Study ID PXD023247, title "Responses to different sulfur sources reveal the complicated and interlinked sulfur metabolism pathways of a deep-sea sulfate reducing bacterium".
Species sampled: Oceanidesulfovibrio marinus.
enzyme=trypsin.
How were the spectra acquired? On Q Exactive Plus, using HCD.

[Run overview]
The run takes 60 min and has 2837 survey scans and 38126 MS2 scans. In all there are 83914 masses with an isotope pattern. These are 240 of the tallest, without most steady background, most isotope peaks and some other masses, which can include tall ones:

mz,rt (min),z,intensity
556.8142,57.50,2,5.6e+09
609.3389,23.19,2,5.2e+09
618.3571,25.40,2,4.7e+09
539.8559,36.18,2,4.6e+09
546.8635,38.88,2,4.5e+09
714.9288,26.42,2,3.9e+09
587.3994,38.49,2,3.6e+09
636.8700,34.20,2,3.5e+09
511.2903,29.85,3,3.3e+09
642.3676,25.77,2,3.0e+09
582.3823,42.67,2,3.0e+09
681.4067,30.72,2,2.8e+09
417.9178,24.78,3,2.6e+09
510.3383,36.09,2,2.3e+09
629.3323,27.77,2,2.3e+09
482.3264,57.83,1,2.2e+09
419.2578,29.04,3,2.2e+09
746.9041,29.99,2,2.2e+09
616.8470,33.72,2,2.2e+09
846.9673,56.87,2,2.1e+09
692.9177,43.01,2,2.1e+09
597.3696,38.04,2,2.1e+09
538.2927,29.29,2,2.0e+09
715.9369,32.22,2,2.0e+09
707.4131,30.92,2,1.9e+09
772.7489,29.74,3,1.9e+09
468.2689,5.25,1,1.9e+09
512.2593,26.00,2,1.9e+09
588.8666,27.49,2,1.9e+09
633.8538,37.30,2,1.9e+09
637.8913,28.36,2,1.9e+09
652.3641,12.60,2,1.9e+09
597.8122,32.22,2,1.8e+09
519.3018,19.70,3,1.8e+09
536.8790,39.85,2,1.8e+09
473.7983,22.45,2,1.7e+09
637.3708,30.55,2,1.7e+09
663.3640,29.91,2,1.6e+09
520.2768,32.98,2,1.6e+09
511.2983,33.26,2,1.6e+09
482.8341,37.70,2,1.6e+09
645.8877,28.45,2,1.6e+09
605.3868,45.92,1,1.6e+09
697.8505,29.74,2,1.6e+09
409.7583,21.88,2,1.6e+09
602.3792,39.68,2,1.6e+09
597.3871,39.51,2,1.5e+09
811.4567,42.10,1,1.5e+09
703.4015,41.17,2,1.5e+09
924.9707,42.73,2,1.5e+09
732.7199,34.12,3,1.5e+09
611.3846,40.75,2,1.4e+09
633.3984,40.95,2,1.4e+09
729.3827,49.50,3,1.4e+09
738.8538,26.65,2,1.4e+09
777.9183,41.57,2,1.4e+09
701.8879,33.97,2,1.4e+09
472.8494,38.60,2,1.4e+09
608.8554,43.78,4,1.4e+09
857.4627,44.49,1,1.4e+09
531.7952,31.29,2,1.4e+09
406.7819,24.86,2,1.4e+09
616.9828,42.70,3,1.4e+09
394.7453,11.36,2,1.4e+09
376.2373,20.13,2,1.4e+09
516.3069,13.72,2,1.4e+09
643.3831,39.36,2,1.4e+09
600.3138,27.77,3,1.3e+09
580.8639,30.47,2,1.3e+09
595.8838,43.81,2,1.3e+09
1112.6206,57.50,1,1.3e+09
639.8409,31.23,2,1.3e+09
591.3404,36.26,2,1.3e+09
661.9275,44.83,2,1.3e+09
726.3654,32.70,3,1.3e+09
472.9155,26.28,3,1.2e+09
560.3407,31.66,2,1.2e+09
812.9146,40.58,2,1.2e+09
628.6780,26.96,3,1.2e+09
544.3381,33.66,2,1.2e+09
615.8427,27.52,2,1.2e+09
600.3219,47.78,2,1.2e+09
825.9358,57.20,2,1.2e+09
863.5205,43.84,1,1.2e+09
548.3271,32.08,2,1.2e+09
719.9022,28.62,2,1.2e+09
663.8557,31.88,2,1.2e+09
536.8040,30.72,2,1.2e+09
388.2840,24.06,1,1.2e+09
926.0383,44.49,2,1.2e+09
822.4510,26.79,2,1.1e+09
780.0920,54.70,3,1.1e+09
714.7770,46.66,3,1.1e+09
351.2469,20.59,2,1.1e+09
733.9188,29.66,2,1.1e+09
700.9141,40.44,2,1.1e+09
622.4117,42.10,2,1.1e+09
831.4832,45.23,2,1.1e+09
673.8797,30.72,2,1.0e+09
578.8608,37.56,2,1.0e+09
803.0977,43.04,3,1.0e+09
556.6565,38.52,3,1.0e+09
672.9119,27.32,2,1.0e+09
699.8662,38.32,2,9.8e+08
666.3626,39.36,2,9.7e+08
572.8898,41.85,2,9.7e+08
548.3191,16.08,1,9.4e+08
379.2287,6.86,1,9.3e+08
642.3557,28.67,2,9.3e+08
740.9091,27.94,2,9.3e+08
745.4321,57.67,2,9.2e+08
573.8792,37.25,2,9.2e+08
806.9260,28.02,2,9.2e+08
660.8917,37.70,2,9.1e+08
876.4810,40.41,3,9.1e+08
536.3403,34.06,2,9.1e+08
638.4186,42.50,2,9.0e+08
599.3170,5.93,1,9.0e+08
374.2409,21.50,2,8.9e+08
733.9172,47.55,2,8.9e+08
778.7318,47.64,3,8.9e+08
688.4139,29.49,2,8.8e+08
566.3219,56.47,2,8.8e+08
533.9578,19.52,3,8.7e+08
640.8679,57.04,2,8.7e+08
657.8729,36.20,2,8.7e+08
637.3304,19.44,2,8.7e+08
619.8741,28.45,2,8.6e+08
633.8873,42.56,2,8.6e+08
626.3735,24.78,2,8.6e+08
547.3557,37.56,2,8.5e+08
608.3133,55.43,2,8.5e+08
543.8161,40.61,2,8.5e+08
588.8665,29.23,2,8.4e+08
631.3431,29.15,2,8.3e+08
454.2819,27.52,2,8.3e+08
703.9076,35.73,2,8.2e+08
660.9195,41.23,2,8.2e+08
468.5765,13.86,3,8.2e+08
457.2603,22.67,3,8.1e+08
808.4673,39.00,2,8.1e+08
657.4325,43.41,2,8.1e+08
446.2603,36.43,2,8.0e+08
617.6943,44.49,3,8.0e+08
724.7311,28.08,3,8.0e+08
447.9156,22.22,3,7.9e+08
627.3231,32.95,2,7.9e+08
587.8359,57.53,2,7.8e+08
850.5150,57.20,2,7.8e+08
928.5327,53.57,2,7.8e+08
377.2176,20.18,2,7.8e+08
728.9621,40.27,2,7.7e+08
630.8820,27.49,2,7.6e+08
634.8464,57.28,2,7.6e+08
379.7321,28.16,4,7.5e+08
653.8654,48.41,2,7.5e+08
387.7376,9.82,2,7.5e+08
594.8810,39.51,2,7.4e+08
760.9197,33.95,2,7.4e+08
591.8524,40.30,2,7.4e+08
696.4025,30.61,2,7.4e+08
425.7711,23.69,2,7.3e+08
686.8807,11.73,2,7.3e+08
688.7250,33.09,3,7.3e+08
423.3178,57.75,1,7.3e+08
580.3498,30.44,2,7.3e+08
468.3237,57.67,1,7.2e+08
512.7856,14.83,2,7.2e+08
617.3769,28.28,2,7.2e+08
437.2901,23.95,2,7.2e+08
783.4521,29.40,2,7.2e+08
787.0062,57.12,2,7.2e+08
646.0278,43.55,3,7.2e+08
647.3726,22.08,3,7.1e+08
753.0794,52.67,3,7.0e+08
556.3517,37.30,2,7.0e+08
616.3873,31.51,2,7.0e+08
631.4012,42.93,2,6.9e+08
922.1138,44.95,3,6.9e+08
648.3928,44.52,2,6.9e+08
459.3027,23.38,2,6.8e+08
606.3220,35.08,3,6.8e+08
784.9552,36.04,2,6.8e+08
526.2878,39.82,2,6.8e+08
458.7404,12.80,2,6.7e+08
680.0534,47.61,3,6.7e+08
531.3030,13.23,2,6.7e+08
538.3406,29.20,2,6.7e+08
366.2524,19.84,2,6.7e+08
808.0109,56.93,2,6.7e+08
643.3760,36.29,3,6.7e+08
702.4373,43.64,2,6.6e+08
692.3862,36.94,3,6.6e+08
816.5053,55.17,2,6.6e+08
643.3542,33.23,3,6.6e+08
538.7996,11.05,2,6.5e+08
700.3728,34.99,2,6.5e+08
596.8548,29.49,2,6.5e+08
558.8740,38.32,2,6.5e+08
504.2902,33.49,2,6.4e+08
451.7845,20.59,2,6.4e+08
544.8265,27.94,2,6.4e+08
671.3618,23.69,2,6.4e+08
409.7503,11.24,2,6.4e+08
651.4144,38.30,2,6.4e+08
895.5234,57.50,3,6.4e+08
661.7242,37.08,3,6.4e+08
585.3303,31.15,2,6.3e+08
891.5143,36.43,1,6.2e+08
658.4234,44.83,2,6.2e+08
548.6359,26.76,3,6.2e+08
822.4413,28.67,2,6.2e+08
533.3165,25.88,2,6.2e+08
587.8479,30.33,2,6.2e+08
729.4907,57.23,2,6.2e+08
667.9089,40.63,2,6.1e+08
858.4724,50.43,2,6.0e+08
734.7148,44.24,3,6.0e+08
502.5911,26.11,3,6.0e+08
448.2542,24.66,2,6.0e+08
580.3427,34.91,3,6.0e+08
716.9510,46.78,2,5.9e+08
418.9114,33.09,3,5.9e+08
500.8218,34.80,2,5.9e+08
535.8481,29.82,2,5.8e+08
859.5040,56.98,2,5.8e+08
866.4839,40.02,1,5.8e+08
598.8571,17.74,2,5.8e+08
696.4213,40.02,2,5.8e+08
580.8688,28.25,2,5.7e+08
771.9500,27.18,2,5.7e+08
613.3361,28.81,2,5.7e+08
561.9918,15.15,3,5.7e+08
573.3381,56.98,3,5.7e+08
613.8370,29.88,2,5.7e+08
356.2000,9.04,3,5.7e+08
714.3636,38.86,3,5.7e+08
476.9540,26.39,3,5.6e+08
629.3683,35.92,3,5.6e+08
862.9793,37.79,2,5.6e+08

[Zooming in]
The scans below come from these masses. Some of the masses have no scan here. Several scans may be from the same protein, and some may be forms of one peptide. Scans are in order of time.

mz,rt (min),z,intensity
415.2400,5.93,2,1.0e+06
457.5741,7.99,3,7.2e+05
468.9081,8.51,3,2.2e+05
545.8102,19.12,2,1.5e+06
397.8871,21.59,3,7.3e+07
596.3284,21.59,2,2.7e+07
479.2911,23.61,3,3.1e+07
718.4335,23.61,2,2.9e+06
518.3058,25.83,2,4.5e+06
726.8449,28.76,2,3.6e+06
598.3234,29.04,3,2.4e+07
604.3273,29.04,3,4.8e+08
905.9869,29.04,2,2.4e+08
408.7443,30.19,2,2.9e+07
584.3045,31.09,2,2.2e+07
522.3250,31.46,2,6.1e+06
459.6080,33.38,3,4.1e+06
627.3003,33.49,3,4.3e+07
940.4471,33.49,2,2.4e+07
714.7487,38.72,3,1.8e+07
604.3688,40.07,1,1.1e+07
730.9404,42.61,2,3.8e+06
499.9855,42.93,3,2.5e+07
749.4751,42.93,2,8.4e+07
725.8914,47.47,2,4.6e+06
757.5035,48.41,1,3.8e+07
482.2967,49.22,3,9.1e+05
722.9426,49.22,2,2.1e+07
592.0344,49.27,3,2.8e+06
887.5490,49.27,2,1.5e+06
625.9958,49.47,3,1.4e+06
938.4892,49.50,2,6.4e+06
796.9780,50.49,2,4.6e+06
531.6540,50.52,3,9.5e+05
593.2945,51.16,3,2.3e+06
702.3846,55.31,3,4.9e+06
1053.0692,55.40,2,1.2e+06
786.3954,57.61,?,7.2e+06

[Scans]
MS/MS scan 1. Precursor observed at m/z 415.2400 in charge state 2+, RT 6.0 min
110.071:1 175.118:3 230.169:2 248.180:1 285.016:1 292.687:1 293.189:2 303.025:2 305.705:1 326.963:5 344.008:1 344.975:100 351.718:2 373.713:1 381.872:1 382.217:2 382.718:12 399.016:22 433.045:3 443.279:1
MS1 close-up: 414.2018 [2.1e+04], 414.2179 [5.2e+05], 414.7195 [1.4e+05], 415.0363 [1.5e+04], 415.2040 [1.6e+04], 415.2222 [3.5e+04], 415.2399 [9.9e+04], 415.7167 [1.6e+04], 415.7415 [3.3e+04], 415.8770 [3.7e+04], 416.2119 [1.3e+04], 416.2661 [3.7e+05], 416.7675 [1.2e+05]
Interpretation: no reliable match

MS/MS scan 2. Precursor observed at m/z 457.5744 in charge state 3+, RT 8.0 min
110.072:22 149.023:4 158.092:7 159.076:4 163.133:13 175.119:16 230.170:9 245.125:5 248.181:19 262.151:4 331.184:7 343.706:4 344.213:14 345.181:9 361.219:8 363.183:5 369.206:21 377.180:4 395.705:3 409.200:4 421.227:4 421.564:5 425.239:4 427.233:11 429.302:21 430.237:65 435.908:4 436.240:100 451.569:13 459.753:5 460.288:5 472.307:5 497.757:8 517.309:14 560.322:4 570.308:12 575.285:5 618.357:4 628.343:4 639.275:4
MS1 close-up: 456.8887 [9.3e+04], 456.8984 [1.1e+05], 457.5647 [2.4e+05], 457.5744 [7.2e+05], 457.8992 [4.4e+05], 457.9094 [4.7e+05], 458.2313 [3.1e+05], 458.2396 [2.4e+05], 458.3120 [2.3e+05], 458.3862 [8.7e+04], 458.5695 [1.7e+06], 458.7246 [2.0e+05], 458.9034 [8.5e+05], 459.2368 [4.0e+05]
Interpretation: [TMT6plex]-M[Oxidation]AAD[Dehydrated]HTGVVSR
Match confidence: 0.65
Lower-ranked matches: [TMT6plex]-M[Oxidation]AADHT[Dehydrated]GVVSR (prob. 0.05)
Protein: Alkyl hydroperoxide reductase C (DQK91_12665, A0A6P1ZEE0), if the peptide is right
Peak identities (first sequence):
precursor-CH4SO(3+)	436.24
b2-H2O	430.24
imm H	110.07
y7-H2O(2+)	369.21
y1	175.12
y5	517.31
precursor-H2O(3+)	451.57
intact tag	230.17
y10(2+)	497.76
y3	361.22
y1-NH3	158.09
y2-NH3	245.13
y4	460.29
y6	618.36
b5(2+)	377.18
internal TG	159.08
y2	262.15

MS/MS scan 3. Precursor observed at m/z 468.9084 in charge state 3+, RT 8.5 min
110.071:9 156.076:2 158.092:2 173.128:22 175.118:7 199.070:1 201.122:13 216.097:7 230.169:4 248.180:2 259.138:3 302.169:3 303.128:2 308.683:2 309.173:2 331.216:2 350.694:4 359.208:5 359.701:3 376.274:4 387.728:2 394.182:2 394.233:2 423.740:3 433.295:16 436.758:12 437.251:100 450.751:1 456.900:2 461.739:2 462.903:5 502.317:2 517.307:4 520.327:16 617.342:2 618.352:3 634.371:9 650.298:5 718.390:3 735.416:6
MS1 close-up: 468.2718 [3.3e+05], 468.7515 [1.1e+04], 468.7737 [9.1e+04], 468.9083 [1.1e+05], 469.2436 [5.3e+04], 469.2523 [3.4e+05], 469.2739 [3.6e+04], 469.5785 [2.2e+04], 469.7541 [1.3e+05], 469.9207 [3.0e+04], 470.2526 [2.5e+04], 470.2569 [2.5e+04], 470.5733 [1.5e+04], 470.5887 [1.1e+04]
Interpretation: [TMT6plex]-M[Dioxidation]AADHTGVVSR
Match confidence: 0.40
Protein: Alkyl hydroperoxide reductase C (DQK91_12665, A0A6P1ZEE0), if the peptide is right
Peak identities:
imm H	110.07
y1	175.12
b4	650.30
precursor-H2O(3+)	462.90
y5	517.31
intact tag	230.17
y6	618.35
y1-NH3	158.09
b5(2+)	394.18

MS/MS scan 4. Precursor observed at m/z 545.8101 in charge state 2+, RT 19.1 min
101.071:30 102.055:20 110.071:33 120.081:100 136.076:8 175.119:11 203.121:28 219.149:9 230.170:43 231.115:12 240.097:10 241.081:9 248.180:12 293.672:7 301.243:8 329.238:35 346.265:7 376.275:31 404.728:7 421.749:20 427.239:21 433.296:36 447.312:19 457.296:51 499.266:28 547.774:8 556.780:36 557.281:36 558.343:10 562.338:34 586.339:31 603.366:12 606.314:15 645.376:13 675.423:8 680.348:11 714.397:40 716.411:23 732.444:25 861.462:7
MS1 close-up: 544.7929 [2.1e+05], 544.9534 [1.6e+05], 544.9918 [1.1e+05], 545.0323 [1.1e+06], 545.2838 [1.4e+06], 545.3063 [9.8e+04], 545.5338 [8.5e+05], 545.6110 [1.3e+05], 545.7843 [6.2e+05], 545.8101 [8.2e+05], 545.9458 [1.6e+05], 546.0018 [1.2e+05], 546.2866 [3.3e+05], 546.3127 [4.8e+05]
Interpretation: MVQGLEGK[TMT6plex]
Match confidence: 0.99
Protein: Anthranilate phosphoribosyltransferase (trpD, A0A6P1ZL23)
Peak identities:
intact tag	230.17
y2	433.30
y3	562.34
y1	376.28
imm Q	101.07
a2	203.12
y5	732.44
imm E	102.06
y6-H2O(2+)	421.75
b2	231.12
y4	675.42

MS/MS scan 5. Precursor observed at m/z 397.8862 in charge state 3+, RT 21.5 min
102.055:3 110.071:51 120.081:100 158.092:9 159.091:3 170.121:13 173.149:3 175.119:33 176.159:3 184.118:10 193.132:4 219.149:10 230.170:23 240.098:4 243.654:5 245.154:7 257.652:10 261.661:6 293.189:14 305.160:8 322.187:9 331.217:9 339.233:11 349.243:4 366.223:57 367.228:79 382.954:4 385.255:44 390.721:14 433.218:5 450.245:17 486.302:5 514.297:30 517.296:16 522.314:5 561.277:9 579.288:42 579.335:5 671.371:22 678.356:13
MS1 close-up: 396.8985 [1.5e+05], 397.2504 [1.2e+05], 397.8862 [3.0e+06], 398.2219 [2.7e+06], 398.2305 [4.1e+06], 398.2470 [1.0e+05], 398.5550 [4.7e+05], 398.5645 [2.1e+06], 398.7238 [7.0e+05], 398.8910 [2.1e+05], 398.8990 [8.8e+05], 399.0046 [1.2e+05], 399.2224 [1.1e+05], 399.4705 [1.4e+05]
Interpretation: [TMT6plex]-HFVEQFR
Match confidence: 0.99
Protein: Sigma-54-dependent Fis family transcriptional regulator (DQK91_01625, A0A6P1ZLG8)
Peak identities:
imm F	120.08
b1	367.23
imm H	110.07
y4	579.29
y1	175.12
b2	514.30
intact tag	230.17
y3	450.25
y5	678.36
a1	339.23
b2(2+)	257.65
b1(2+)	184.12
y2	322.19
y1-NH3	158.09
y4-H2O	561.28
y2-NH3	305.16
y3-NH3	433.22
a2	486.30
imm E	102.06
Further peaks fit a co-eluting peptide: [TMT6plex]-TWPGHPLR (3+), giving y3 385.26, b2 517.30, y4 522.31, y5 579.34, b4 671.37

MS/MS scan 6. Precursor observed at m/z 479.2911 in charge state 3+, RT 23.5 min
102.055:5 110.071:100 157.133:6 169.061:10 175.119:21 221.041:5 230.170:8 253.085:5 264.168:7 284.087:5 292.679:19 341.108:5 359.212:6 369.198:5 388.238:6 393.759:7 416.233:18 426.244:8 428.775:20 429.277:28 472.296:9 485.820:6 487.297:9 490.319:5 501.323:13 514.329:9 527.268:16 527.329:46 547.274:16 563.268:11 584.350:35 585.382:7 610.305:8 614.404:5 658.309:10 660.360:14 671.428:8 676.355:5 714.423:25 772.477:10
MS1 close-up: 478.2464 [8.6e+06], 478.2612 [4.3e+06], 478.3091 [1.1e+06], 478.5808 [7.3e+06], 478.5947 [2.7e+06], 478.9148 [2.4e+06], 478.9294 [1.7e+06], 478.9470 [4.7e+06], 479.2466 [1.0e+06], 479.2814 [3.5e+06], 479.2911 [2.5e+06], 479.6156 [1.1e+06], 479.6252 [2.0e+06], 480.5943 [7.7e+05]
Interpretation: [TMT6plex]-SAIIGTHPAIAR
Match confidence: 0.99
Protein: Sigma-54-dependent Fis family transcriptional regulator (DQK91_01625, A0A6P1ZLG8)
Peak identities:
imm H	110.07
y5	527.33
y1	175.12
b3	501.32
b6	772.48
intact tag	230.17
b5	671.43
y5(2+)	264.17
b2	388.24
b4	614.40
Further peaks fit a co-eluting peptide: [TMT6plex]-ADM[Oxidation]IVMGTHGR (3+), giving y3 369.20, b2 416.23, y5 527.27, b3 563.27, y6 658.31, b4 676.36

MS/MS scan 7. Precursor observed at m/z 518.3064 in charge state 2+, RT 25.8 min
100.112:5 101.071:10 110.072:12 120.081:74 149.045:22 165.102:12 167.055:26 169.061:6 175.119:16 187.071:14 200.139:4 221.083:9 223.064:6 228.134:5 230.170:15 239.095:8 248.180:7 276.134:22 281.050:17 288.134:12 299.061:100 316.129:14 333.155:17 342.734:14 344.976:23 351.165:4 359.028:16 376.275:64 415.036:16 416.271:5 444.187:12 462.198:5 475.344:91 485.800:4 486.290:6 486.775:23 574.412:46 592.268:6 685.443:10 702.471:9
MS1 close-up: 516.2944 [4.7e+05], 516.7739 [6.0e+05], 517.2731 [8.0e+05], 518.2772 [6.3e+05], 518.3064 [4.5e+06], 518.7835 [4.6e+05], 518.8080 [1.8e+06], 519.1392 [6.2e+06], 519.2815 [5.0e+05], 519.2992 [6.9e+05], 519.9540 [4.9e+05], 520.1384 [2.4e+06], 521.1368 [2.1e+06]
Interpretation: EGFQVVK[TMT6plex]
Match confidence: 0.99
Protein: AmmeMemoRadiSam system radical SAM enzyme (amrS, A0A6P1ZC42)
Peak identities:
y2	475.34
imm F	120.08
y1	376.28
y3	574.41
internal FQ	276.13
internal GFQ	333.16
intact tag	230.17
b2	187.07
b3-H2O	316.13
b4-H2O	444.19
imm Q	101.07
y4-NH3	685.44
y4	702.47
b2-H2O	169.06
b4	462.20
internal QV	228.13
internal QV-CO	200.14

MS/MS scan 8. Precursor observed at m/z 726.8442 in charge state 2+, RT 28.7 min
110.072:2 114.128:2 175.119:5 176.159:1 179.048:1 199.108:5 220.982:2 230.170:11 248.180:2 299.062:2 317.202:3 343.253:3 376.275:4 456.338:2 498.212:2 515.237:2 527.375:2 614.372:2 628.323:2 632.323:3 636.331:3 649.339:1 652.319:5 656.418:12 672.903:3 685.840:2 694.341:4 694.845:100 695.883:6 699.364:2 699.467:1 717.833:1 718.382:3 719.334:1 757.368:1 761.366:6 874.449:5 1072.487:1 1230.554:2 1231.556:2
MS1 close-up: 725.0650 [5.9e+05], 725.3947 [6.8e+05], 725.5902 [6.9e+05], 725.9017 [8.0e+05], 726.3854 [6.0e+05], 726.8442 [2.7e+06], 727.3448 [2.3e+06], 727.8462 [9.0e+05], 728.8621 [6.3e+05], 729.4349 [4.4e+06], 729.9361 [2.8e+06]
Interpretation: [TMT6plex]-SWEELPC[Carbamidomethyl]M[Oxidation]R
Match confidence: 0.90
Protein: DUF2156 domain-containing protein (DQK91_00565, A0A6P1ZKI3)
Peak identities:
precursor-CH4SO(2+)	694.85
intact tag	230.17
b4	761.37
y1	175.12
b5	874.45
b1	317.20
b3	632.32
y5-CH4SO	628.32
y4-CH4SO	515.24
y8-CH4SO	1072.49
precursor-H2O(2+)	717.83
y6-CH4SO	757.37

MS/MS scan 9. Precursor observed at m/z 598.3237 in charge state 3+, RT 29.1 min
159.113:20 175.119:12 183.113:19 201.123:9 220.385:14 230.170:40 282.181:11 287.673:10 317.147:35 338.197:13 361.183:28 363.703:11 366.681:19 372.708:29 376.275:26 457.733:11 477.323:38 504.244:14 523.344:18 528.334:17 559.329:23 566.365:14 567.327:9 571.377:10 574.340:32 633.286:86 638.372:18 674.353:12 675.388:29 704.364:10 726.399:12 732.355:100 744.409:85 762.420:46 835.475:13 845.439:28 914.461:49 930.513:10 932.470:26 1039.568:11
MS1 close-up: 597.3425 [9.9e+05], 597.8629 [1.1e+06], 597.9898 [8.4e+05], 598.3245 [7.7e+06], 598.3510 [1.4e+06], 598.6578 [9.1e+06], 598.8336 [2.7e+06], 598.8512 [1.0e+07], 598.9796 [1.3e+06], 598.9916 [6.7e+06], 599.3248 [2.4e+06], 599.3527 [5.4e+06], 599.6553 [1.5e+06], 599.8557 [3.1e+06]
Interpretation: [TMT6plex]-NC[Carbamidomethyl]EVLSVSTD[Dehydrated]TK[TMT6plex]
Match confidence: 0.80
Lower-ranked matches: [TMT6plex]-NC[Carbamidomethyl]EVLSVST[Dehydrated]DTK[TMT6plex] (prob. 0.10)
Protein: Alkyl hydroperoxide reductase C (DQK91_12665, A0A6P1ZEE0)
Peak identities (first sequence):
b4	732.36
b3	633.29
y5-H2O	744.41
b6-H2O	914.46
y5	762.42
intact tag	230.17
y2	477.32
y3	574.34
y5-H2O(2+)	372.71
y4	675.39
b5	845.44
b6	932.47
y1	376.28
internal LS-H2O	183.11
b2	504.24
y4(2+)	338.20
a4	704.36
y7-H2O	930.51
y3(2+)	287.67
internal LS	201.12

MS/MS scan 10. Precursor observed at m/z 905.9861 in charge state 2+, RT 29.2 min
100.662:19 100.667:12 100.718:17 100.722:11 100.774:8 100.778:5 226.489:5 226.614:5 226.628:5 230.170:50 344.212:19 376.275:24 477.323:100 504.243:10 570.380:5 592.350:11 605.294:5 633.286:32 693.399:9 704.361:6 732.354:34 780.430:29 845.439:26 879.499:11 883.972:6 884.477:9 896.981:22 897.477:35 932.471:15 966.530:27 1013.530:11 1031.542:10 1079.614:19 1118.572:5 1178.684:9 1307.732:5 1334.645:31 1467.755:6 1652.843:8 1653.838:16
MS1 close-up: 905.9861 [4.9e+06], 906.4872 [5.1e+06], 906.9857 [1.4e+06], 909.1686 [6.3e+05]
Interpretation: [TMT6plex]-NC[Carbamidomethyl]EVLSVSTDTK[TMT6plex]
Match confidence: 0.99
Protein: Alkyl hydroperoxide reductase C (DQK91_12665, A0A6P1ZEE0)
Peak identities:
y2	477.32
intact tag	230.17
precursor-NH3(2+)	897.48
b4	732.35
b3	633.29
b10	1334.65
y5	780.43
y7	966.53
b5	845.44
y1	376.28
precursor-H2O(2+)	896.98
y8	1079.61
b1	344.21
b6	932.47
y6	879.50
b7-H2O	1013.53
y3	592.35
b7	1031.54
b2	504.24
y4	693.40
y9	1178.68
a4	704.36
y11	1467.76
a3	605.29
b8	1118.57
y10	1307.73

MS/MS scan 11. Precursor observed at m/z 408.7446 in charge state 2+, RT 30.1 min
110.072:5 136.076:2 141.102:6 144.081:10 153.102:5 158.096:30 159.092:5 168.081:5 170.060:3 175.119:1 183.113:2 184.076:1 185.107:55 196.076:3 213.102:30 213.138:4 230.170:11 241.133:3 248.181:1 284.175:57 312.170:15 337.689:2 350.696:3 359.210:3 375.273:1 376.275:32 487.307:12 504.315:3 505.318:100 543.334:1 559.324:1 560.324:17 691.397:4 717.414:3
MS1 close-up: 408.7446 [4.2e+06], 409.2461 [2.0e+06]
Interpretation: none found

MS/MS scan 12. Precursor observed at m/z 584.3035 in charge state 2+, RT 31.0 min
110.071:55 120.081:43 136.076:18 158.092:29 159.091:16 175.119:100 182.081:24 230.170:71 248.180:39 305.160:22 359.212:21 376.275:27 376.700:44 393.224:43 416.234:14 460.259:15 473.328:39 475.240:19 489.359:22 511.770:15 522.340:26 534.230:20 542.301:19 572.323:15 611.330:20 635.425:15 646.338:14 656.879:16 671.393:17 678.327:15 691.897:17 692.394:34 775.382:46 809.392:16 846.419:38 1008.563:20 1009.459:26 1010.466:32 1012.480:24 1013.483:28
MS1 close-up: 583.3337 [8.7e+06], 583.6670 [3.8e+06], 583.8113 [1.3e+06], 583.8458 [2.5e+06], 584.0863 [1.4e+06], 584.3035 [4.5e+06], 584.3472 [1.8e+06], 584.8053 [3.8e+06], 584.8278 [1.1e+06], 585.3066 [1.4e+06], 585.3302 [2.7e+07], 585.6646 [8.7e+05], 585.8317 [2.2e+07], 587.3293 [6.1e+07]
Interpretation: [TMT6plex]-ETWEAFR
Match confidence: 0.99
Protein: TIGR03960 family B12-binding radical SAM protein (E8L03_07685, A0ABX6NF92)
Peak identities:
y1	175.12
intact tag	230.17
b4	775.38
imm F	120.08
y3	393.22
b5	846.42
y1-NH3	158.09
y2-NH3	305.16
b1	359.21
internal WEAF	534.23
y6	809.39
imm W	159.09
b2	460.26
b3	646.34

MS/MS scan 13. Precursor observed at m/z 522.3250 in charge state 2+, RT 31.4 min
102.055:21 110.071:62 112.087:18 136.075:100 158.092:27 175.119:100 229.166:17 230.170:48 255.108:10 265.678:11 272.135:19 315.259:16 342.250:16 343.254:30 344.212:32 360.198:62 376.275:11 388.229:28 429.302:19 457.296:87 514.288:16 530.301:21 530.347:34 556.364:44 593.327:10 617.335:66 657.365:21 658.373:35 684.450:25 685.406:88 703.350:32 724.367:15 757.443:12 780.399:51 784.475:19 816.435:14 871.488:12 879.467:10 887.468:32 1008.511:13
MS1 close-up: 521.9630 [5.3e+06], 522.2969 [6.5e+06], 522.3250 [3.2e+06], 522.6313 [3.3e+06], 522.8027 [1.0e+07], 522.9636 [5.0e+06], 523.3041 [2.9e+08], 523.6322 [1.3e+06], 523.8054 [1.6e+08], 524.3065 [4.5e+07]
Interpretation: [TMT6plex]-LLLDQGR
Match confidence: 0.70
Protein: Glycosyltransferase family 4 protein (E8L03_01845, A0ABX6NBM0), if the peptide is right
Peak identities:
y1	175.12
y3	360.20
intact tag	230.17
b1	343.25
y1-NH3	158.09
b4	684.45
imm R-NH3	112.09
a1	315.26

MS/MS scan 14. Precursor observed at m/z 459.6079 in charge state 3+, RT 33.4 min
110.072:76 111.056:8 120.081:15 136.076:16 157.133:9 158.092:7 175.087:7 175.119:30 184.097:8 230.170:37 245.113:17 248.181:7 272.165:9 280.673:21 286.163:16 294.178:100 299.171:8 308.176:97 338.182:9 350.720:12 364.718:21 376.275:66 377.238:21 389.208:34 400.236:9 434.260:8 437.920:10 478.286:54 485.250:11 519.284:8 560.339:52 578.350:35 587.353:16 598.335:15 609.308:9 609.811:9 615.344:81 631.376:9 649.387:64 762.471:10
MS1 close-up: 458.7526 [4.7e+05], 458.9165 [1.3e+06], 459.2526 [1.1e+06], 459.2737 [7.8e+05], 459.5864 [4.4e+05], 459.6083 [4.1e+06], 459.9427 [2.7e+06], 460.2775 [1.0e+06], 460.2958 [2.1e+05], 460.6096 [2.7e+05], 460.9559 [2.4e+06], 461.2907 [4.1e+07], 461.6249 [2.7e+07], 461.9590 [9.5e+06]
Interpretation: [TMT6plex]-FTHLAW[Oxidation]K[TMT6plex]
Match confidence: 0.90
Protein: Alkyl hydroperoxide reductase C (DQK91_12665, A0A6P1ZEE0)
Peak identities:
b3(2+)	308.18
b3	615.34
imm H	110.07
y1	376.28
y3	649.39
b2	478.29
y2-H2O	560.34
intact tag	230.17
y2	578.35
b4(2+)	364.72
b1	377.24
a3	587.35
imm F	120.08
y4	762.47
y3-H2O	631.38
b5(2+)	400.24
b3-H2O(2+)	299.17

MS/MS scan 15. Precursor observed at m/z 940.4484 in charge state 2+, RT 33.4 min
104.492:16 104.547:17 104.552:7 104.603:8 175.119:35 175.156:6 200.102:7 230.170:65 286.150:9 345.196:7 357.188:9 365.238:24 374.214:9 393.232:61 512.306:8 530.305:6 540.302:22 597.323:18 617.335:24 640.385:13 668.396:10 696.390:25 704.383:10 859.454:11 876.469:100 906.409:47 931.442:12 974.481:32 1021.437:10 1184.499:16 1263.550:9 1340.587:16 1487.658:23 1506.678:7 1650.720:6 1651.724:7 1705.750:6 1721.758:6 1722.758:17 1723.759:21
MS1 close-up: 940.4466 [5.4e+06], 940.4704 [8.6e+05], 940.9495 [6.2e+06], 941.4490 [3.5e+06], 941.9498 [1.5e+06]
Interpretation: [TMT6plex]-YFGVYDC[Carbamidomethyl]ESGVAQR
Match confidence: 0.99
Protein: Alkyl hydroperoxide reductase C (DQK91_12665, A0A6P1ZEE0)
Peak identities:
intact tag	230.17
b1	393.23
y8	906.41
y1	175.12
b6	974.48
b4	696.39
a1	365.24
y6	617.34
y13	1487.66
b2	540.30
b3	597.32
y10	1184.50
y12	1340.59
precursor-H2O(2+)	931.44
b5	859.45
y9	1021.44
a4	668.40
y2-NH3	286.15
y3-NH3	357.19
y3	374.21
b8	1263.55
a2	512.31
b11	1506.68
internal AQ	200.10
y5	530.31

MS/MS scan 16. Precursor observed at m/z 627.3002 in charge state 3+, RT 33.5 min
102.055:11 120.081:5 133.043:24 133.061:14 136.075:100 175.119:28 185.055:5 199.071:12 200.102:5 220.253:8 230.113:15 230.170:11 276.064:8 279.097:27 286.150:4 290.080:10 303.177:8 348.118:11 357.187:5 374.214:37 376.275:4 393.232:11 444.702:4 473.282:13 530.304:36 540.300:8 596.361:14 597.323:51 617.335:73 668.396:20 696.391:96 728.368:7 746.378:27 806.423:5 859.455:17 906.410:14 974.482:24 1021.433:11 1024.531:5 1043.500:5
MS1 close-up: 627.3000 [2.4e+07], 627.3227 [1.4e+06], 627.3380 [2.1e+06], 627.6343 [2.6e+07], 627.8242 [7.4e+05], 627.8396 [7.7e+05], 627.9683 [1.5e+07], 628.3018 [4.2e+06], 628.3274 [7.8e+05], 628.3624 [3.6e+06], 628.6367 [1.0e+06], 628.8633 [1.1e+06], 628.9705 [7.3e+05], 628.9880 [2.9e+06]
The same neutral mass as scan 15, in a different charge state and at about the same time. Recurring here: scan 15's b5, b6, y1, y3, y5, y6, y8 and y9.
Interpretation: [TMT6plex]-YFGVYDC[Carbamidomethyl]ESGVAQR
Match confidence: 0.99
Protein: Alkyl hydroperoxide reductase C (DQK91_12665, A0A6P1ZEE0)
Peak identities:
imm Y	136.08
b4	696.39
y6	617.34
b3	597.32
y3	374.21
y5	530.30
y1	175.12
internal YD	279.10
y7	746.38
b6	974.48
imm C(cam)	133.04
a4	668.40
b5	859.46
y8	906.41
y4	473.28
y9	1021.43
intact tag	230.17
b1	393.23
imm E	102.06
internal C[Carbamidomethyl]E	290.08
y2	303.18
internal DC[Carbamidomethyl]	276.06
b2	540.30
y7-H2O	728.37
y3-NH3	357.19
internal AQ	200.10
imm F	120.08
y2-NH3	286.15
y8-H2O(2+)	444.70

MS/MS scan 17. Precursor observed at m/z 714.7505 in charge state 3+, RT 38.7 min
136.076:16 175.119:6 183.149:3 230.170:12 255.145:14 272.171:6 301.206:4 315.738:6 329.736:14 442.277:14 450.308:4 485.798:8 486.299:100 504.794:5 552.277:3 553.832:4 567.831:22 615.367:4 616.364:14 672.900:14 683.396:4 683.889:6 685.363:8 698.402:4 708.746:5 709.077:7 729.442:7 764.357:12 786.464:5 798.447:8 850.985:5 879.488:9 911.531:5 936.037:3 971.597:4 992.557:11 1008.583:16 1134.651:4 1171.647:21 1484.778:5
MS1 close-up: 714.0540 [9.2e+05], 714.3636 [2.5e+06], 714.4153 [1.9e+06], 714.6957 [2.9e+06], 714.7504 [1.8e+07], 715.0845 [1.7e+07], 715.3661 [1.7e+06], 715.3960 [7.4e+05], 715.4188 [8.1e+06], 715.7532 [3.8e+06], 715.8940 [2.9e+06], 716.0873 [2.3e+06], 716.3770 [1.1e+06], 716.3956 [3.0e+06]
Interpretation: [TMT6plex]-AK[TMT6plex]PTDYPLLNEGLPR
Match confidence: 0.99
Protein: Molybdopterin oxidoreductase (DQK91_01700, A0A6P1ZL42)
Peak identities:
b5(2+)	486.30
b6(2+)	567.83
y10	1171.65
y9	1008.58
imm Y	136.08
b7(2+)	616.36
b2(2+)	329.74
b8(2+)	672.90
y4	442.28
y2-NH3	255.15
intact tag	230.17
b12(2+)	879.49
y7	798.45
y6	685.36
precursor-NH3(3+)	709.08
b9(2+)	729.44
y2	272.17
y1	175.12
y8	911.53
b11(2+)	850.99
y9(2+)	504.79
b10(2+)	786.46
precursor-H2O(3+)	708.75
y13	1484.78
b5	971.60
b6	1134.65
b1	301.21
b13(2+)	936.04

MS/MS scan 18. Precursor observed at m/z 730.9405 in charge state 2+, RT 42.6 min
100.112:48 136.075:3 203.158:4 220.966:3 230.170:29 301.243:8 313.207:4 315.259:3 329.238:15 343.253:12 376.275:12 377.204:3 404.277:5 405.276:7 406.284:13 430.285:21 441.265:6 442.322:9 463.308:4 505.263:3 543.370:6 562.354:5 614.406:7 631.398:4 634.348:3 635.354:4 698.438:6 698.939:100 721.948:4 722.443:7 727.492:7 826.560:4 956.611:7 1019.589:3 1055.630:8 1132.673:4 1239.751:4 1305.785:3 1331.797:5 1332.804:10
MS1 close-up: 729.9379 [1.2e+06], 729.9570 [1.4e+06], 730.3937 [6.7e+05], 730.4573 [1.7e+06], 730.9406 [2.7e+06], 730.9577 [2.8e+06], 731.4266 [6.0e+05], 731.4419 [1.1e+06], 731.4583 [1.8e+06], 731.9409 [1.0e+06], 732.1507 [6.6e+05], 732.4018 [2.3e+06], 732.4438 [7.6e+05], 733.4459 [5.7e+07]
Interpretation: [TMT6plex]-M[Oxidation]QPALLWK[TMT6plex]
Match confidence: 0.90
Protein: AmmeMemoRadiSam system radical SAM enzyme (amrS, A0A6P1ZC42)
Peak identities:
precursor-CH4SO(2+)	698.94
intact tag	230.17
y5(2+)	430.29
y1	376.28
y6	956.61
b5-CH4SO	722.44
b2-CH4SO	441.27
y2	562.35
b1	377.20
b2	505.26

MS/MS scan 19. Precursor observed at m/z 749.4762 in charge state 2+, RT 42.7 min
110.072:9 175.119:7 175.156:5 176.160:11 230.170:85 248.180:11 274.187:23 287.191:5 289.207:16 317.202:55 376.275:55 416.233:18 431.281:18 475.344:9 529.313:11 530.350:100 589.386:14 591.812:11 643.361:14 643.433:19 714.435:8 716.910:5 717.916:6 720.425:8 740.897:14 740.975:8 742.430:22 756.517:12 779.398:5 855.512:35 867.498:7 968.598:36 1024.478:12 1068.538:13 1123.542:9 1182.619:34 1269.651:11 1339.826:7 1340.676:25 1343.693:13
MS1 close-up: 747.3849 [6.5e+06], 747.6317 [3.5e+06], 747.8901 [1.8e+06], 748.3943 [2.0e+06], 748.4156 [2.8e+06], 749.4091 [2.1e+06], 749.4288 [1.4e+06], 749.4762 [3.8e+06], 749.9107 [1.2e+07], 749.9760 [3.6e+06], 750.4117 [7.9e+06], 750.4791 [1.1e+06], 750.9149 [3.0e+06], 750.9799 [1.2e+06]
Interpretation: [TMT6plex]-GEINVIIPGK[TMT6plex]
Match confidence: 0.99
Protein: DUF169 domain-containing protein (DQK91_10965, A0A6P1ZIZ5)
Peak identities:
y3	530.35
intact tag	230.17
y1	376.28
b7	968.60
b6	855.51
b5	742.43
y4	643.43
b2	416.23
b4	643.36
y5	756.52
b3	529.31
a5	714.44
b1	287.19

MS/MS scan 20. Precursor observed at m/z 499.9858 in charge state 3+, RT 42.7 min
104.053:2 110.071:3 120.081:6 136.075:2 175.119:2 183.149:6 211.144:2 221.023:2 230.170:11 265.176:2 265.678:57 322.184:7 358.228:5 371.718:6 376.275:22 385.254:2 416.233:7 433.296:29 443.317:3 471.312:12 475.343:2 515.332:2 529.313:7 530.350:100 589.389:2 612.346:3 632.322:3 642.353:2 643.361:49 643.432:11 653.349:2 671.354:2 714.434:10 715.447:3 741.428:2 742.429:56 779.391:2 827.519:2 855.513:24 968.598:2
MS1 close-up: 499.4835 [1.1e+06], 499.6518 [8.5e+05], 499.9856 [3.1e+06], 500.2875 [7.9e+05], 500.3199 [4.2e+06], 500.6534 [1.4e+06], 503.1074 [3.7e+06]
Same neutral mass as scan 19, at another charge and at about the same time. Recurring here: scan 19's b3, b4, b5, b6, b7, y1, y3 and y4.
Interpretation: [TMT6plex]-GEINVIIPGK[TMT6plex]
Match confidence: 0.99
Protein: DUF169 domain-containing protein (DQK91_10965, A0A6P1ZIZ5)
Peak identities:
y3	530.35
y3(2+)	265.68
b5	742.43
b4	643.36
y2	433.30
b6	855.51
y1	376.28
intact tag	230.17
y4	643.43
a5	714.43
b2	416.23
b3	529.31
internal IP-CO	183.15
b7	968.60
a6	827.52
internal IP	211.14

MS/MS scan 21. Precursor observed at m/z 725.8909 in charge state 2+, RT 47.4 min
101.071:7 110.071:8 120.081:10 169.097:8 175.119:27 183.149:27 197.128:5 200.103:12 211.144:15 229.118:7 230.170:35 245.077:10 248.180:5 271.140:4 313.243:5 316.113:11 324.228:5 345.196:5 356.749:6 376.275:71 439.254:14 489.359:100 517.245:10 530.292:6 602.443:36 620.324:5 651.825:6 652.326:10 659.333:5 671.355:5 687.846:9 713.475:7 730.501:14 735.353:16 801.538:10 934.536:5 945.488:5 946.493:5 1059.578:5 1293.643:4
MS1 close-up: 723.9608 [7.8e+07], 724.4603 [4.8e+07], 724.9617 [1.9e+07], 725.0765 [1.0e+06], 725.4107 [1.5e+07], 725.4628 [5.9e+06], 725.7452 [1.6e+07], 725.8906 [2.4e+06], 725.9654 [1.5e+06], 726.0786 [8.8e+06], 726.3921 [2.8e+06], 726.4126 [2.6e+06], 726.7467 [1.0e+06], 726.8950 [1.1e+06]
Interpretation: [TMT6plex]-DGDLFTLVADR
Match confidence: 0.90
Protein: AmmeMemoRadiSam system radical SAM enzyme (amrS, A0A6P1ZC42)
Peak identities:
intact tag	230.17
y1	175.12
b3	517.25
imm F	120.08
y8	934.54
b1	345.20

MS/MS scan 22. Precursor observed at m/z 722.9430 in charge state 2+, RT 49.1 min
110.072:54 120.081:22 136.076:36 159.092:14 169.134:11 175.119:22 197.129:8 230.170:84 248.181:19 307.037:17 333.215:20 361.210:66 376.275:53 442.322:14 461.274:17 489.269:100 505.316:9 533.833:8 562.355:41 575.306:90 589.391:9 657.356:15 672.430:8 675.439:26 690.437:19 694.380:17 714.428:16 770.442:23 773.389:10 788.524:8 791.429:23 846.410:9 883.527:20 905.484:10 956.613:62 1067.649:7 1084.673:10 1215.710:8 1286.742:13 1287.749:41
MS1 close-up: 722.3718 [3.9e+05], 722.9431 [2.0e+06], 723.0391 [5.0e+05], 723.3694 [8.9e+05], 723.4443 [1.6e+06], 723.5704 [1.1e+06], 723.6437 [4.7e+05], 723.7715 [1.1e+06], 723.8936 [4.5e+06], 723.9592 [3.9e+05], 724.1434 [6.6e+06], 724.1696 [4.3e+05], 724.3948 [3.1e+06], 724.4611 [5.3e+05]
Against scan 18, the neutral mass is about 16.00 Da lighter. The peaks in common include scan 18's y1, y2 and y6. Shifted by that mass: scan 18's b1 to 361.21, b2 to 489.27.
Interpretation: [TMT6plex]-MQPALLWK[TMT6plex]
Match confidence: 0.99
Protein: AmmeMemoRadiSam system radical SAM enzyme (amrS, A0A6P1ZC42)
Peak identities:
b2	489.27
intact tag	230.17
b1	361.21
y6	956.61
y1	376.28
y2	562.36
y3	675.44
b5	770.44
b6	883.53
a1	333.22
a2	461.27
precursor-NH3(2+)	714.43
b4	657.36
imm W	159.09
y7	1084.67
y4	788.52
y7-NH3	1067.65

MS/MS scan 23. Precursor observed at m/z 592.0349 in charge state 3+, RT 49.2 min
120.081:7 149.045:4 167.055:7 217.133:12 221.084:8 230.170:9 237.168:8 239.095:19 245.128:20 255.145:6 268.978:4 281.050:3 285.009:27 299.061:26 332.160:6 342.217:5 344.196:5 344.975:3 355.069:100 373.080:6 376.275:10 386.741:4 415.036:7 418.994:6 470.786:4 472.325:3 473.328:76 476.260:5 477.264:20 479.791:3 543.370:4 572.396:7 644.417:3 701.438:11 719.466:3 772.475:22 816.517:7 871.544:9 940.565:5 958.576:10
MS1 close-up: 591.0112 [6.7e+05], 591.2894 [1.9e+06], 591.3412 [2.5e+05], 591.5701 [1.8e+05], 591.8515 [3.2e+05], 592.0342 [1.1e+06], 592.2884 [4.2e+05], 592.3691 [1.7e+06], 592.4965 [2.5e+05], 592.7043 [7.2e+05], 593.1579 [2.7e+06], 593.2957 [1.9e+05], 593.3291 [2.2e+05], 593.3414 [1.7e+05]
Interpretation: [TMT6plex]-ITVTGAVSPFVPK[TMT6plex]
Match confidence: 0.99
Protein: TIGR03960 family B12-binding radical SAM protein (E8L03_07685, A0ABX6NF92)
Peak identities:
y2	473.33
b6	772.48
b5	701.44
b8	958.58
y1	376.28
b7	871.54
intact tag	230.17
y2(2+)	237.17
y3	572.40
y5	816.52
imm F	120.08
internal SPF	332.16
internal PFV	344.20
b8-H2O	940.57
b3	543.37
y4	719.47
b4	644.42

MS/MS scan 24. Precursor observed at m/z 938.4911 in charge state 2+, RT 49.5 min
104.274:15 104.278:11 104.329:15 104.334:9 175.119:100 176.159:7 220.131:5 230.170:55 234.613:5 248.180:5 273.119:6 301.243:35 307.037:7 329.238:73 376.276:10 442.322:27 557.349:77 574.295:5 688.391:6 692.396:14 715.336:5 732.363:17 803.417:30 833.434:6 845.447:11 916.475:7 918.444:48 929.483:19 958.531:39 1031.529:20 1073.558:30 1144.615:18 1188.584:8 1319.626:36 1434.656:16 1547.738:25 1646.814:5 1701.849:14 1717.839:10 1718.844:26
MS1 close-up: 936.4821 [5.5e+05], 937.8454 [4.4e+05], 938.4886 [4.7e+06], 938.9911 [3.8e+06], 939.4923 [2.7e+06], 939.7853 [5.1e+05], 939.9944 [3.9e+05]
Interpretation: [TMT6plex]-VIDMDDIIGTGNIDR
Match confidence: 0.99
Protein: Polysaccharide export outer membrane protein (DQK91_16185, A0A6P1ZFG8)
Peak identities:
y1	175.12
b3	557.35
b1	329.24
intact tag	230.17
b6	918.44
y9	958.53
y12	1319.63
a1	301.24
b5	803.42
y10	1073.56
b2	442.32
y14	1547.74
b7	1031.53
precursor-H2O(2+)	929.48
b8	1144.62
y7	732.36
y13	1434.66
b14	1701.85
y8	845.45
y11	1188.58
b4	688.39
y2-NH3	273.12
y5	574.30
y7-NH3	715.34

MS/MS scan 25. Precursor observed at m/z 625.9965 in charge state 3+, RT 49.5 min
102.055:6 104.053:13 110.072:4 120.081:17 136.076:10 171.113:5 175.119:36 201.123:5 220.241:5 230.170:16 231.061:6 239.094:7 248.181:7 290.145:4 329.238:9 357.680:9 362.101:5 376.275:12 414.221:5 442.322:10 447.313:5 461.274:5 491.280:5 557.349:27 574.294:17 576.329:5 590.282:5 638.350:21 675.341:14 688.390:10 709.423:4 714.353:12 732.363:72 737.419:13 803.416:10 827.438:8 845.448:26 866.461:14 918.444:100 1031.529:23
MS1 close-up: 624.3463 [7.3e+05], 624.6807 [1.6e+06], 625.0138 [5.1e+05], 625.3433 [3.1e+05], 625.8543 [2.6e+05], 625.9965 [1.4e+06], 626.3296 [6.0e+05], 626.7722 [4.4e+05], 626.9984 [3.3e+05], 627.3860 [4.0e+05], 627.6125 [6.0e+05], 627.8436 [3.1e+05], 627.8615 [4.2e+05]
The same neutral mass as scan 24, in a different charge state and at about the same time. The peaks in common include scan 24's b4, b5, b6, b7, y1, y5, y7 and y8.
Interpretation: [TMT6plex]-VIDMDDIIGTGNIDR
Match confidence: 0.99
Protein: Polysaccharide export outer membrane protein (DQK91_16185, A0A6P1ZFG8)
Peak identities:
b6	918.44
y7	732.36
y1	175.12
b3	557.35
y8	845.45
b7	1031.53
y5	574.29
intact tag	230.17
y6	675.34
imm M	104.05
y7-H2O	714.35
b2	442.32
b4	688.39
b5	803.42
b1	329.24
y7-H2O(2+)	357.68
y8-H2O	827.44
internal DD	231.06
internal IG	171.11
internal DMD	362.10
y8-H2O(2+)	414.22
y2	290.15

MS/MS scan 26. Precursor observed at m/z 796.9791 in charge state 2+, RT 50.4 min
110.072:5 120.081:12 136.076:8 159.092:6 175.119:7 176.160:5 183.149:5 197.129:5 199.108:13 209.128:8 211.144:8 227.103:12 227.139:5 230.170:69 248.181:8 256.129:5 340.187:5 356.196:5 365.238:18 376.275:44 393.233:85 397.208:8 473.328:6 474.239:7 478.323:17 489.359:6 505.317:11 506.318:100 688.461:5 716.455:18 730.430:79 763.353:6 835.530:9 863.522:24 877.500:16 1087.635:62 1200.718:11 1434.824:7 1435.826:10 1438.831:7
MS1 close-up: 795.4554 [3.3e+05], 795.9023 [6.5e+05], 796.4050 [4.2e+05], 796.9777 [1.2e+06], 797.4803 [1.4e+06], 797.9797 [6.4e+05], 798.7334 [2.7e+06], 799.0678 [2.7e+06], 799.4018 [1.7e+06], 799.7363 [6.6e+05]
Interpretation: [TMT6plex]-YLPLFPQEK[TMT6plex]
Match confidence: 0.99
Protein: Molybdopterin oxidoreductase (DQK91_01700, A0A6P1ZL42)
Peak identities:
b2	506.32
b1	393.23
y4	730.43
intact tag	230.17
y7	1087.64
y1	376.28
b5	863.52
b4	716.46
a1	365.24
a2	478.32
y5	877.50
imm F	120.08
y8	1200.72
y2	505.32
a5	835.53
imm Y	136.08
internal LP	211.14
internal LP-CO	183.15
a4	688.46

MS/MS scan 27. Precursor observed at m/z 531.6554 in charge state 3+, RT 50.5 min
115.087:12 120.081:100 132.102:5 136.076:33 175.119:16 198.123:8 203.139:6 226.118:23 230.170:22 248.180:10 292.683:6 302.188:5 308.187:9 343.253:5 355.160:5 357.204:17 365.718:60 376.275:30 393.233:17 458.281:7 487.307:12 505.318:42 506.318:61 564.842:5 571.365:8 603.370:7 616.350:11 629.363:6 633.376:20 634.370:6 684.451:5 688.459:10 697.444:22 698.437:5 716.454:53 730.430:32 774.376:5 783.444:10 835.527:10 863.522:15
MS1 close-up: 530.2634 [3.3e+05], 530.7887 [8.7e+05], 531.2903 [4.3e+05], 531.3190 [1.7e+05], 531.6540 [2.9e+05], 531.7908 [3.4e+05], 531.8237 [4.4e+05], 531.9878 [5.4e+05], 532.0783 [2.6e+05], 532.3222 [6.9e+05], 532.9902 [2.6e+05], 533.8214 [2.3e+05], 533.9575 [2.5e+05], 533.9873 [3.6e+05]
The same neutral mass as scan 26, in a different charge state and at about the same time. Shared peaks include that scan's b1, b2, b4, b5, y1, y2 and y4.
Interpretation: [TMT6plex]-YLPLFPQEK[TMT6plex]
Match confidence: 0.99
Protein: Molybdopterin oxidoreductase (DQK91_01700, A0A6P1ZL42)
Peak identities:
imm F	120.08
b2	506.32
y4(2+)	365.72
b4	716.45
y2	505.32
imm Y	136.08
y4	730.43
y1	376.28
internal PQ	226.12
intact tag	230.17
y3	633.38
y4-NH3(2+)	357.20
b1	393.23
b5	863.52
y2-H2O	487.31
y3-NH3	616.35
a5	835.53
a4	688.46
y3-H2O(2+)	308.19
internal PQ-CO	198.12
b3	603.37
b4-H2O	698.44
internal PQE	355.16

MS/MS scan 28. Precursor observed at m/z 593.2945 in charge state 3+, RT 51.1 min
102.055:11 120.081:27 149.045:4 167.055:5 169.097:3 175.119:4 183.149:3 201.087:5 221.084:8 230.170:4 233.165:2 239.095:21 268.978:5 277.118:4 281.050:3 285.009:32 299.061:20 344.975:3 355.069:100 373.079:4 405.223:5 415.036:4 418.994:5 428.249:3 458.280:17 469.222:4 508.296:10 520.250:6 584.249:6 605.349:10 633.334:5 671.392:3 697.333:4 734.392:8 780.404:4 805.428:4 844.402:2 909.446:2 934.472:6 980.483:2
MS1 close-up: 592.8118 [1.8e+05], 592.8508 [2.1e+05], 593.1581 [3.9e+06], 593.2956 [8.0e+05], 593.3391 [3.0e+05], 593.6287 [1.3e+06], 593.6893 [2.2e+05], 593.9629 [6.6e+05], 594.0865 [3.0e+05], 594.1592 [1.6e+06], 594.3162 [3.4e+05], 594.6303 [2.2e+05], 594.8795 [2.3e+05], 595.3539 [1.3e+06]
Interpretation: no peptide assigned

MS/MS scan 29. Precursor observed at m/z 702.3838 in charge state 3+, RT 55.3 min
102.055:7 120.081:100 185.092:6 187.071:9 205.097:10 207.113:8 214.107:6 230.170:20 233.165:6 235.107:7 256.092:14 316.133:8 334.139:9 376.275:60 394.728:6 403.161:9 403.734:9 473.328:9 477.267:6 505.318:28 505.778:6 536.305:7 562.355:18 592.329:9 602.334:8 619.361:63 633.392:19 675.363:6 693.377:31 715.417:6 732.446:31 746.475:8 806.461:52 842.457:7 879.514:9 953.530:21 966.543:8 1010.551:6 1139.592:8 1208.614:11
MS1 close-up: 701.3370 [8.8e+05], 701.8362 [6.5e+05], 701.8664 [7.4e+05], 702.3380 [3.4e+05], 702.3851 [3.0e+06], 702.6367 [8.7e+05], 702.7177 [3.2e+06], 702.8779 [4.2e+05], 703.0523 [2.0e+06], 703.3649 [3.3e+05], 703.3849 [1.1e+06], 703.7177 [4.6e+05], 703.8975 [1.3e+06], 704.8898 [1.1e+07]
Interpretation: [TMT6plex]-TFNTLFGESFLNEK[TMT6plex]
Match confidence: 0.99
Protein: Uncharacterized protein (DQK91_02555, A0A6P1ZLJ4)
Peak identities:
imm F	120.08
y3	619.36
y1	376.28
b5	806.46
y4	732.45
b4	693.38
y2	505.32
b6	953.53
intact tag	230.17
b9-H2O	1208.61
internal FG	205.10
y5	879.51
internal FGE	334.14
internal GE	187.07
b3	592.33
internal SF-CO	207.11
y3-NH3	602.33
y6	966.54
b8	1139.59
internal SF	235.11
imm E	102.06
b7	1010.55
b4-H2O	675.36
y4-NH3	715.42

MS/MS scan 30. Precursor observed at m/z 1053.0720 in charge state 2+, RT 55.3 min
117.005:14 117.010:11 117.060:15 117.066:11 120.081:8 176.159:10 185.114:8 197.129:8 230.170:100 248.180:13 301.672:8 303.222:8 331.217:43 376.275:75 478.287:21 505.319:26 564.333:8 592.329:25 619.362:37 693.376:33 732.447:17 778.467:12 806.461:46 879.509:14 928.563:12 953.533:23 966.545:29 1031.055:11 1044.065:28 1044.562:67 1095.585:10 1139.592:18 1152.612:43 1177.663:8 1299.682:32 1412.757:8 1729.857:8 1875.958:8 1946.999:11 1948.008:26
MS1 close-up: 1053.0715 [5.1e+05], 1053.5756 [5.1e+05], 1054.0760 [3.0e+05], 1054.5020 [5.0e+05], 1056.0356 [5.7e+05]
The same neutral mass as scan 29, in a different charge state and at about the same time. The peaks in common include that scan's b6, b8, y1, y2, y3, y4, y5 and y6.
Interpretation: [TMT6plex]-TFNTLFGESFLNEK[TMT6plex]
Match confidence: 0.99
Protein: Uncharacterized protein (DQK91_02555, A0A6P1ZLJ4)
Peak identities:
intact tag	230.17
y1	376.28
precursor-NH3(2+)	1044.56
b5	806.46
y8	1152.61
b1	331.22
y3	619.36
b4	693.38
y9	1299.68
y6	966.55
precursor-H2O(2+)	1044.07
y2	505.32
b3	592.33
b6	953.53
b2	478.29
b8	1139.59
y4	732.45
y5	879.51
a5	778.47
y7	1095.59
a1	303.22
y10	1412.76
b13	1729.86
a3	564.33
imm F	120.08

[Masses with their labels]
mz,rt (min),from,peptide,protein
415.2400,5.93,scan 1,unlabelled,-
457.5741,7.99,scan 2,[TMT6plex]-M[Oxidation]AAD[Dehydrated]HTGVVSR (uncertain),"Alkyl hydroperoxide reductase C (A0A6P1ZEE0), if the peptide is right"
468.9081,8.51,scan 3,[TMT6plex]-M[Dioxidation]AADHTGVVSR (only a guess),"Alkyl hydroperoxide reductase C (A0A6P1ZEE0), if the peptide is right"
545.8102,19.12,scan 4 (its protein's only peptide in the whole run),MVQGLEGK[TMT6plex],trpD (rests on one peptide)
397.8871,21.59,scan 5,[TMT6plex]-HFVEQFR,Sigma-54-dependent Fis family transcriptional regulator (A0A6P1ZLG8)
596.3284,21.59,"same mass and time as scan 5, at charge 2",[TMT6plex]-HFVEQFR,Sigma-54-dependent Fis family transcriptional regulator (A0A6P1ZLG8)
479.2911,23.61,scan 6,[TMT6plex]-SAIIGTHPAIAR,Sigma-54-dependent Fis family transcriptional regulator (A0A6P1ZLG8)
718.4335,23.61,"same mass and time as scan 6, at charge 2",[TMT6plex]-SAIIGTHPAIAR,Sigma-54-dependent Fis family transcriptional regulator (A0A6P1ZLG8)
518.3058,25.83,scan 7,EGFQVVK[TMT6plex],amrS
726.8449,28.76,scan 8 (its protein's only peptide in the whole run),[TMT6plex]-SWEELPC[Carbamidomethyl]M[Oxidation]R,DUF2156 domain-containing protein (A0A6P1ZKI3) (rests on one peptide)
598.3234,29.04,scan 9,[TMT6plex]-NC[Carbamidomethyl]EVLSVSTD[Dehydrated]TK[TMT6plex] (site uncertain),Alkyl hydroperoxide reductase C (A0A6P1ZEE0)
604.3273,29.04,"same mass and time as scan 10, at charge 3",[TMT6plex]-NC[Carbamidomethyl]EVLSVSTDTK[TMT6plex],Alkyl hydroperoxide reductase C (A0A6P1ZEE0)
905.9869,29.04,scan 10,[TMT6plex]-NC[Carbamidomethyl]EVLSVSTDTK[TMT6plex],Alkyl hydroperoxide reductase C (A0A6P1ZEE0)
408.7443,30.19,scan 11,unlabelled,-
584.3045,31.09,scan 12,[TMT6plex]-ETWEAFR,TIGR03960 family B12-binding radical SAM protein (A0ABX6NF92)
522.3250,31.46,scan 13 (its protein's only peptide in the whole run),[TMT6plex]-LLLDQGR (uncertain),"Glycosyltransferase family 4 protein (A0ABX6NBM0), if the peptide is right (rests on one peptide)"
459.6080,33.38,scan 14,[TMT6plex]-FTHLAW[Oxidation]K[TMT6plex],Alkyl hydroperoxide reductase C (A0A6P1ZEE0)
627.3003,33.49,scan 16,[TMT6plex]-YFGVYDC[Carbamidomethyl]ESGVAQR,Alkyl hydroperoxide reductase C (A0A6P1ZEE0)
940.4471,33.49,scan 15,[TMT6plex]-YFGVYDC[Carbamidomethyl]ESGVAQR,Alkyl hydroperoxide reductase C (A0A6P1ZEE0)
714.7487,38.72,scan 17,[TMT6plex]-AK[TMT6plex]PTDYPLLNEGLPR,Molybdopterin oxidoreductase (A0A6P1ZL42)
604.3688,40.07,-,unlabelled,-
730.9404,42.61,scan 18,[TMT6plex]-M[Oxidation]QPALLWK[TMT6plex],amrS
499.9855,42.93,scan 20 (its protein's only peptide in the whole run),[TMT6plex]-GEINVIIPGK[TMT6plex],DUF169 domain-containing protein (A0A6P1ZIZ5) (rests on one peptide)
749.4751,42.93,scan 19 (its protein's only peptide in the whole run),[TMT6plex]-GEINVIIPGK[TMT6plex],DUF169 domain-containing protein (A0A6P1ZIZ5) (rests on one peptide)
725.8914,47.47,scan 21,[TMT6plex]-DGDLFTLVADR,amrS
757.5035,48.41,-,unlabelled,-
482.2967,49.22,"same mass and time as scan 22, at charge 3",[TMT6plex]-MQPALLWK[TMT6plex],amrS
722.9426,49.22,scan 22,[TMT6plex]-MQPALLWK[TMT6plex],amrS
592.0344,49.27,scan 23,[TMT6plex]-ITVTGAVSPFVPK[TMT6plex],TIGR03960 family B12-binding radical SAM protein (A0ABX6NF92)
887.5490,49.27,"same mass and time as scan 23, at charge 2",[TMT6plex]-ITVTGAVSPFVPK[TMT6plex],TIGR03960 family B12-binding radical SAM protein (A0ABX6NF92)
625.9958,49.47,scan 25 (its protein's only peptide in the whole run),[TMT6plex]-VIDMDDIIGTGNIDR,Polysaccharide export outer membrane protein (A0A6P1ZFG8) (rests on one peptide)
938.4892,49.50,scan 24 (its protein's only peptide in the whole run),[TMT6plex]-VIDMDDIIGTGNIDR,Polysaccharide export outer membrane protein (A0A6P1ZFG8) (rests on one peptide)
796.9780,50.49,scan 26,[TMT6plex]-YLPLFPQEK[TMT6plex],Molybdopterin oxidoreductase (A0A6P1ZL42)
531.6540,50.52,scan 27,[TMT6plex]-YLPLFPQEK[TMT6plex],Molybdopterin oxidoreductase (A0A6P1ZL42)
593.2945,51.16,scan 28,unlabelled,-
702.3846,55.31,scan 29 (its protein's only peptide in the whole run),[TMT6plex]-TFNTLFGESFLNEK[TMT6plex],Uncharacterized protein (A0A6P1ZLJ4) (rests on one peptide)
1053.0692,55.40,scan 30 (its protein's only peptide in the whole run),[TMT6plex]-TFNTLFGESFLNEK[TMT6plex],Uncharacterized protein (A0A6P1ZLJ4) (rests on one peptide)
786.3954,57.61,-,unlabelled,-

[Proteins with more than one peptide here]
- Scans 5 and 6: 2 peptides of Sigma-54-dependent Fis family transcriptional regulator (DQK91_01625, A0A6P1ZLG8). These scans cover residues 136-147 and 322-328 of its 479 residues.
- Scans 7, 18, 21 and 22: 3 peptides of AmmeMemoRadiSam system radical SAM enzyme (amrS, A0A6P1ZC42). These scans cover residues 1-8, 41-51 and 311-317 of its 344 residues.
- Scans 9, 10, 14, 15 and 16: 3 peptides of Alkyl hydroperoxide reductase C (DQK91_12665, A0A6P1ZEE0). These scans cover residues 87-105 and 129-142 of its 214 residues. Scans 2 and 3 may belong here too.
- Scans 12 and 23: 2 peptides of TIGR03960 family B12-binding radical SAM protein (E8L03_07685, A0ABX6NF92). These scans cover residues 429-441 and 783-789 of its 865 residues.
- Scans 17, 26 and 27: 2 peptides of Molybdopterin oxidoreductase (DQK91_01700, A0A6P1ZL42). These scans cover residues 4-18 and 402-410 of its 414 residues.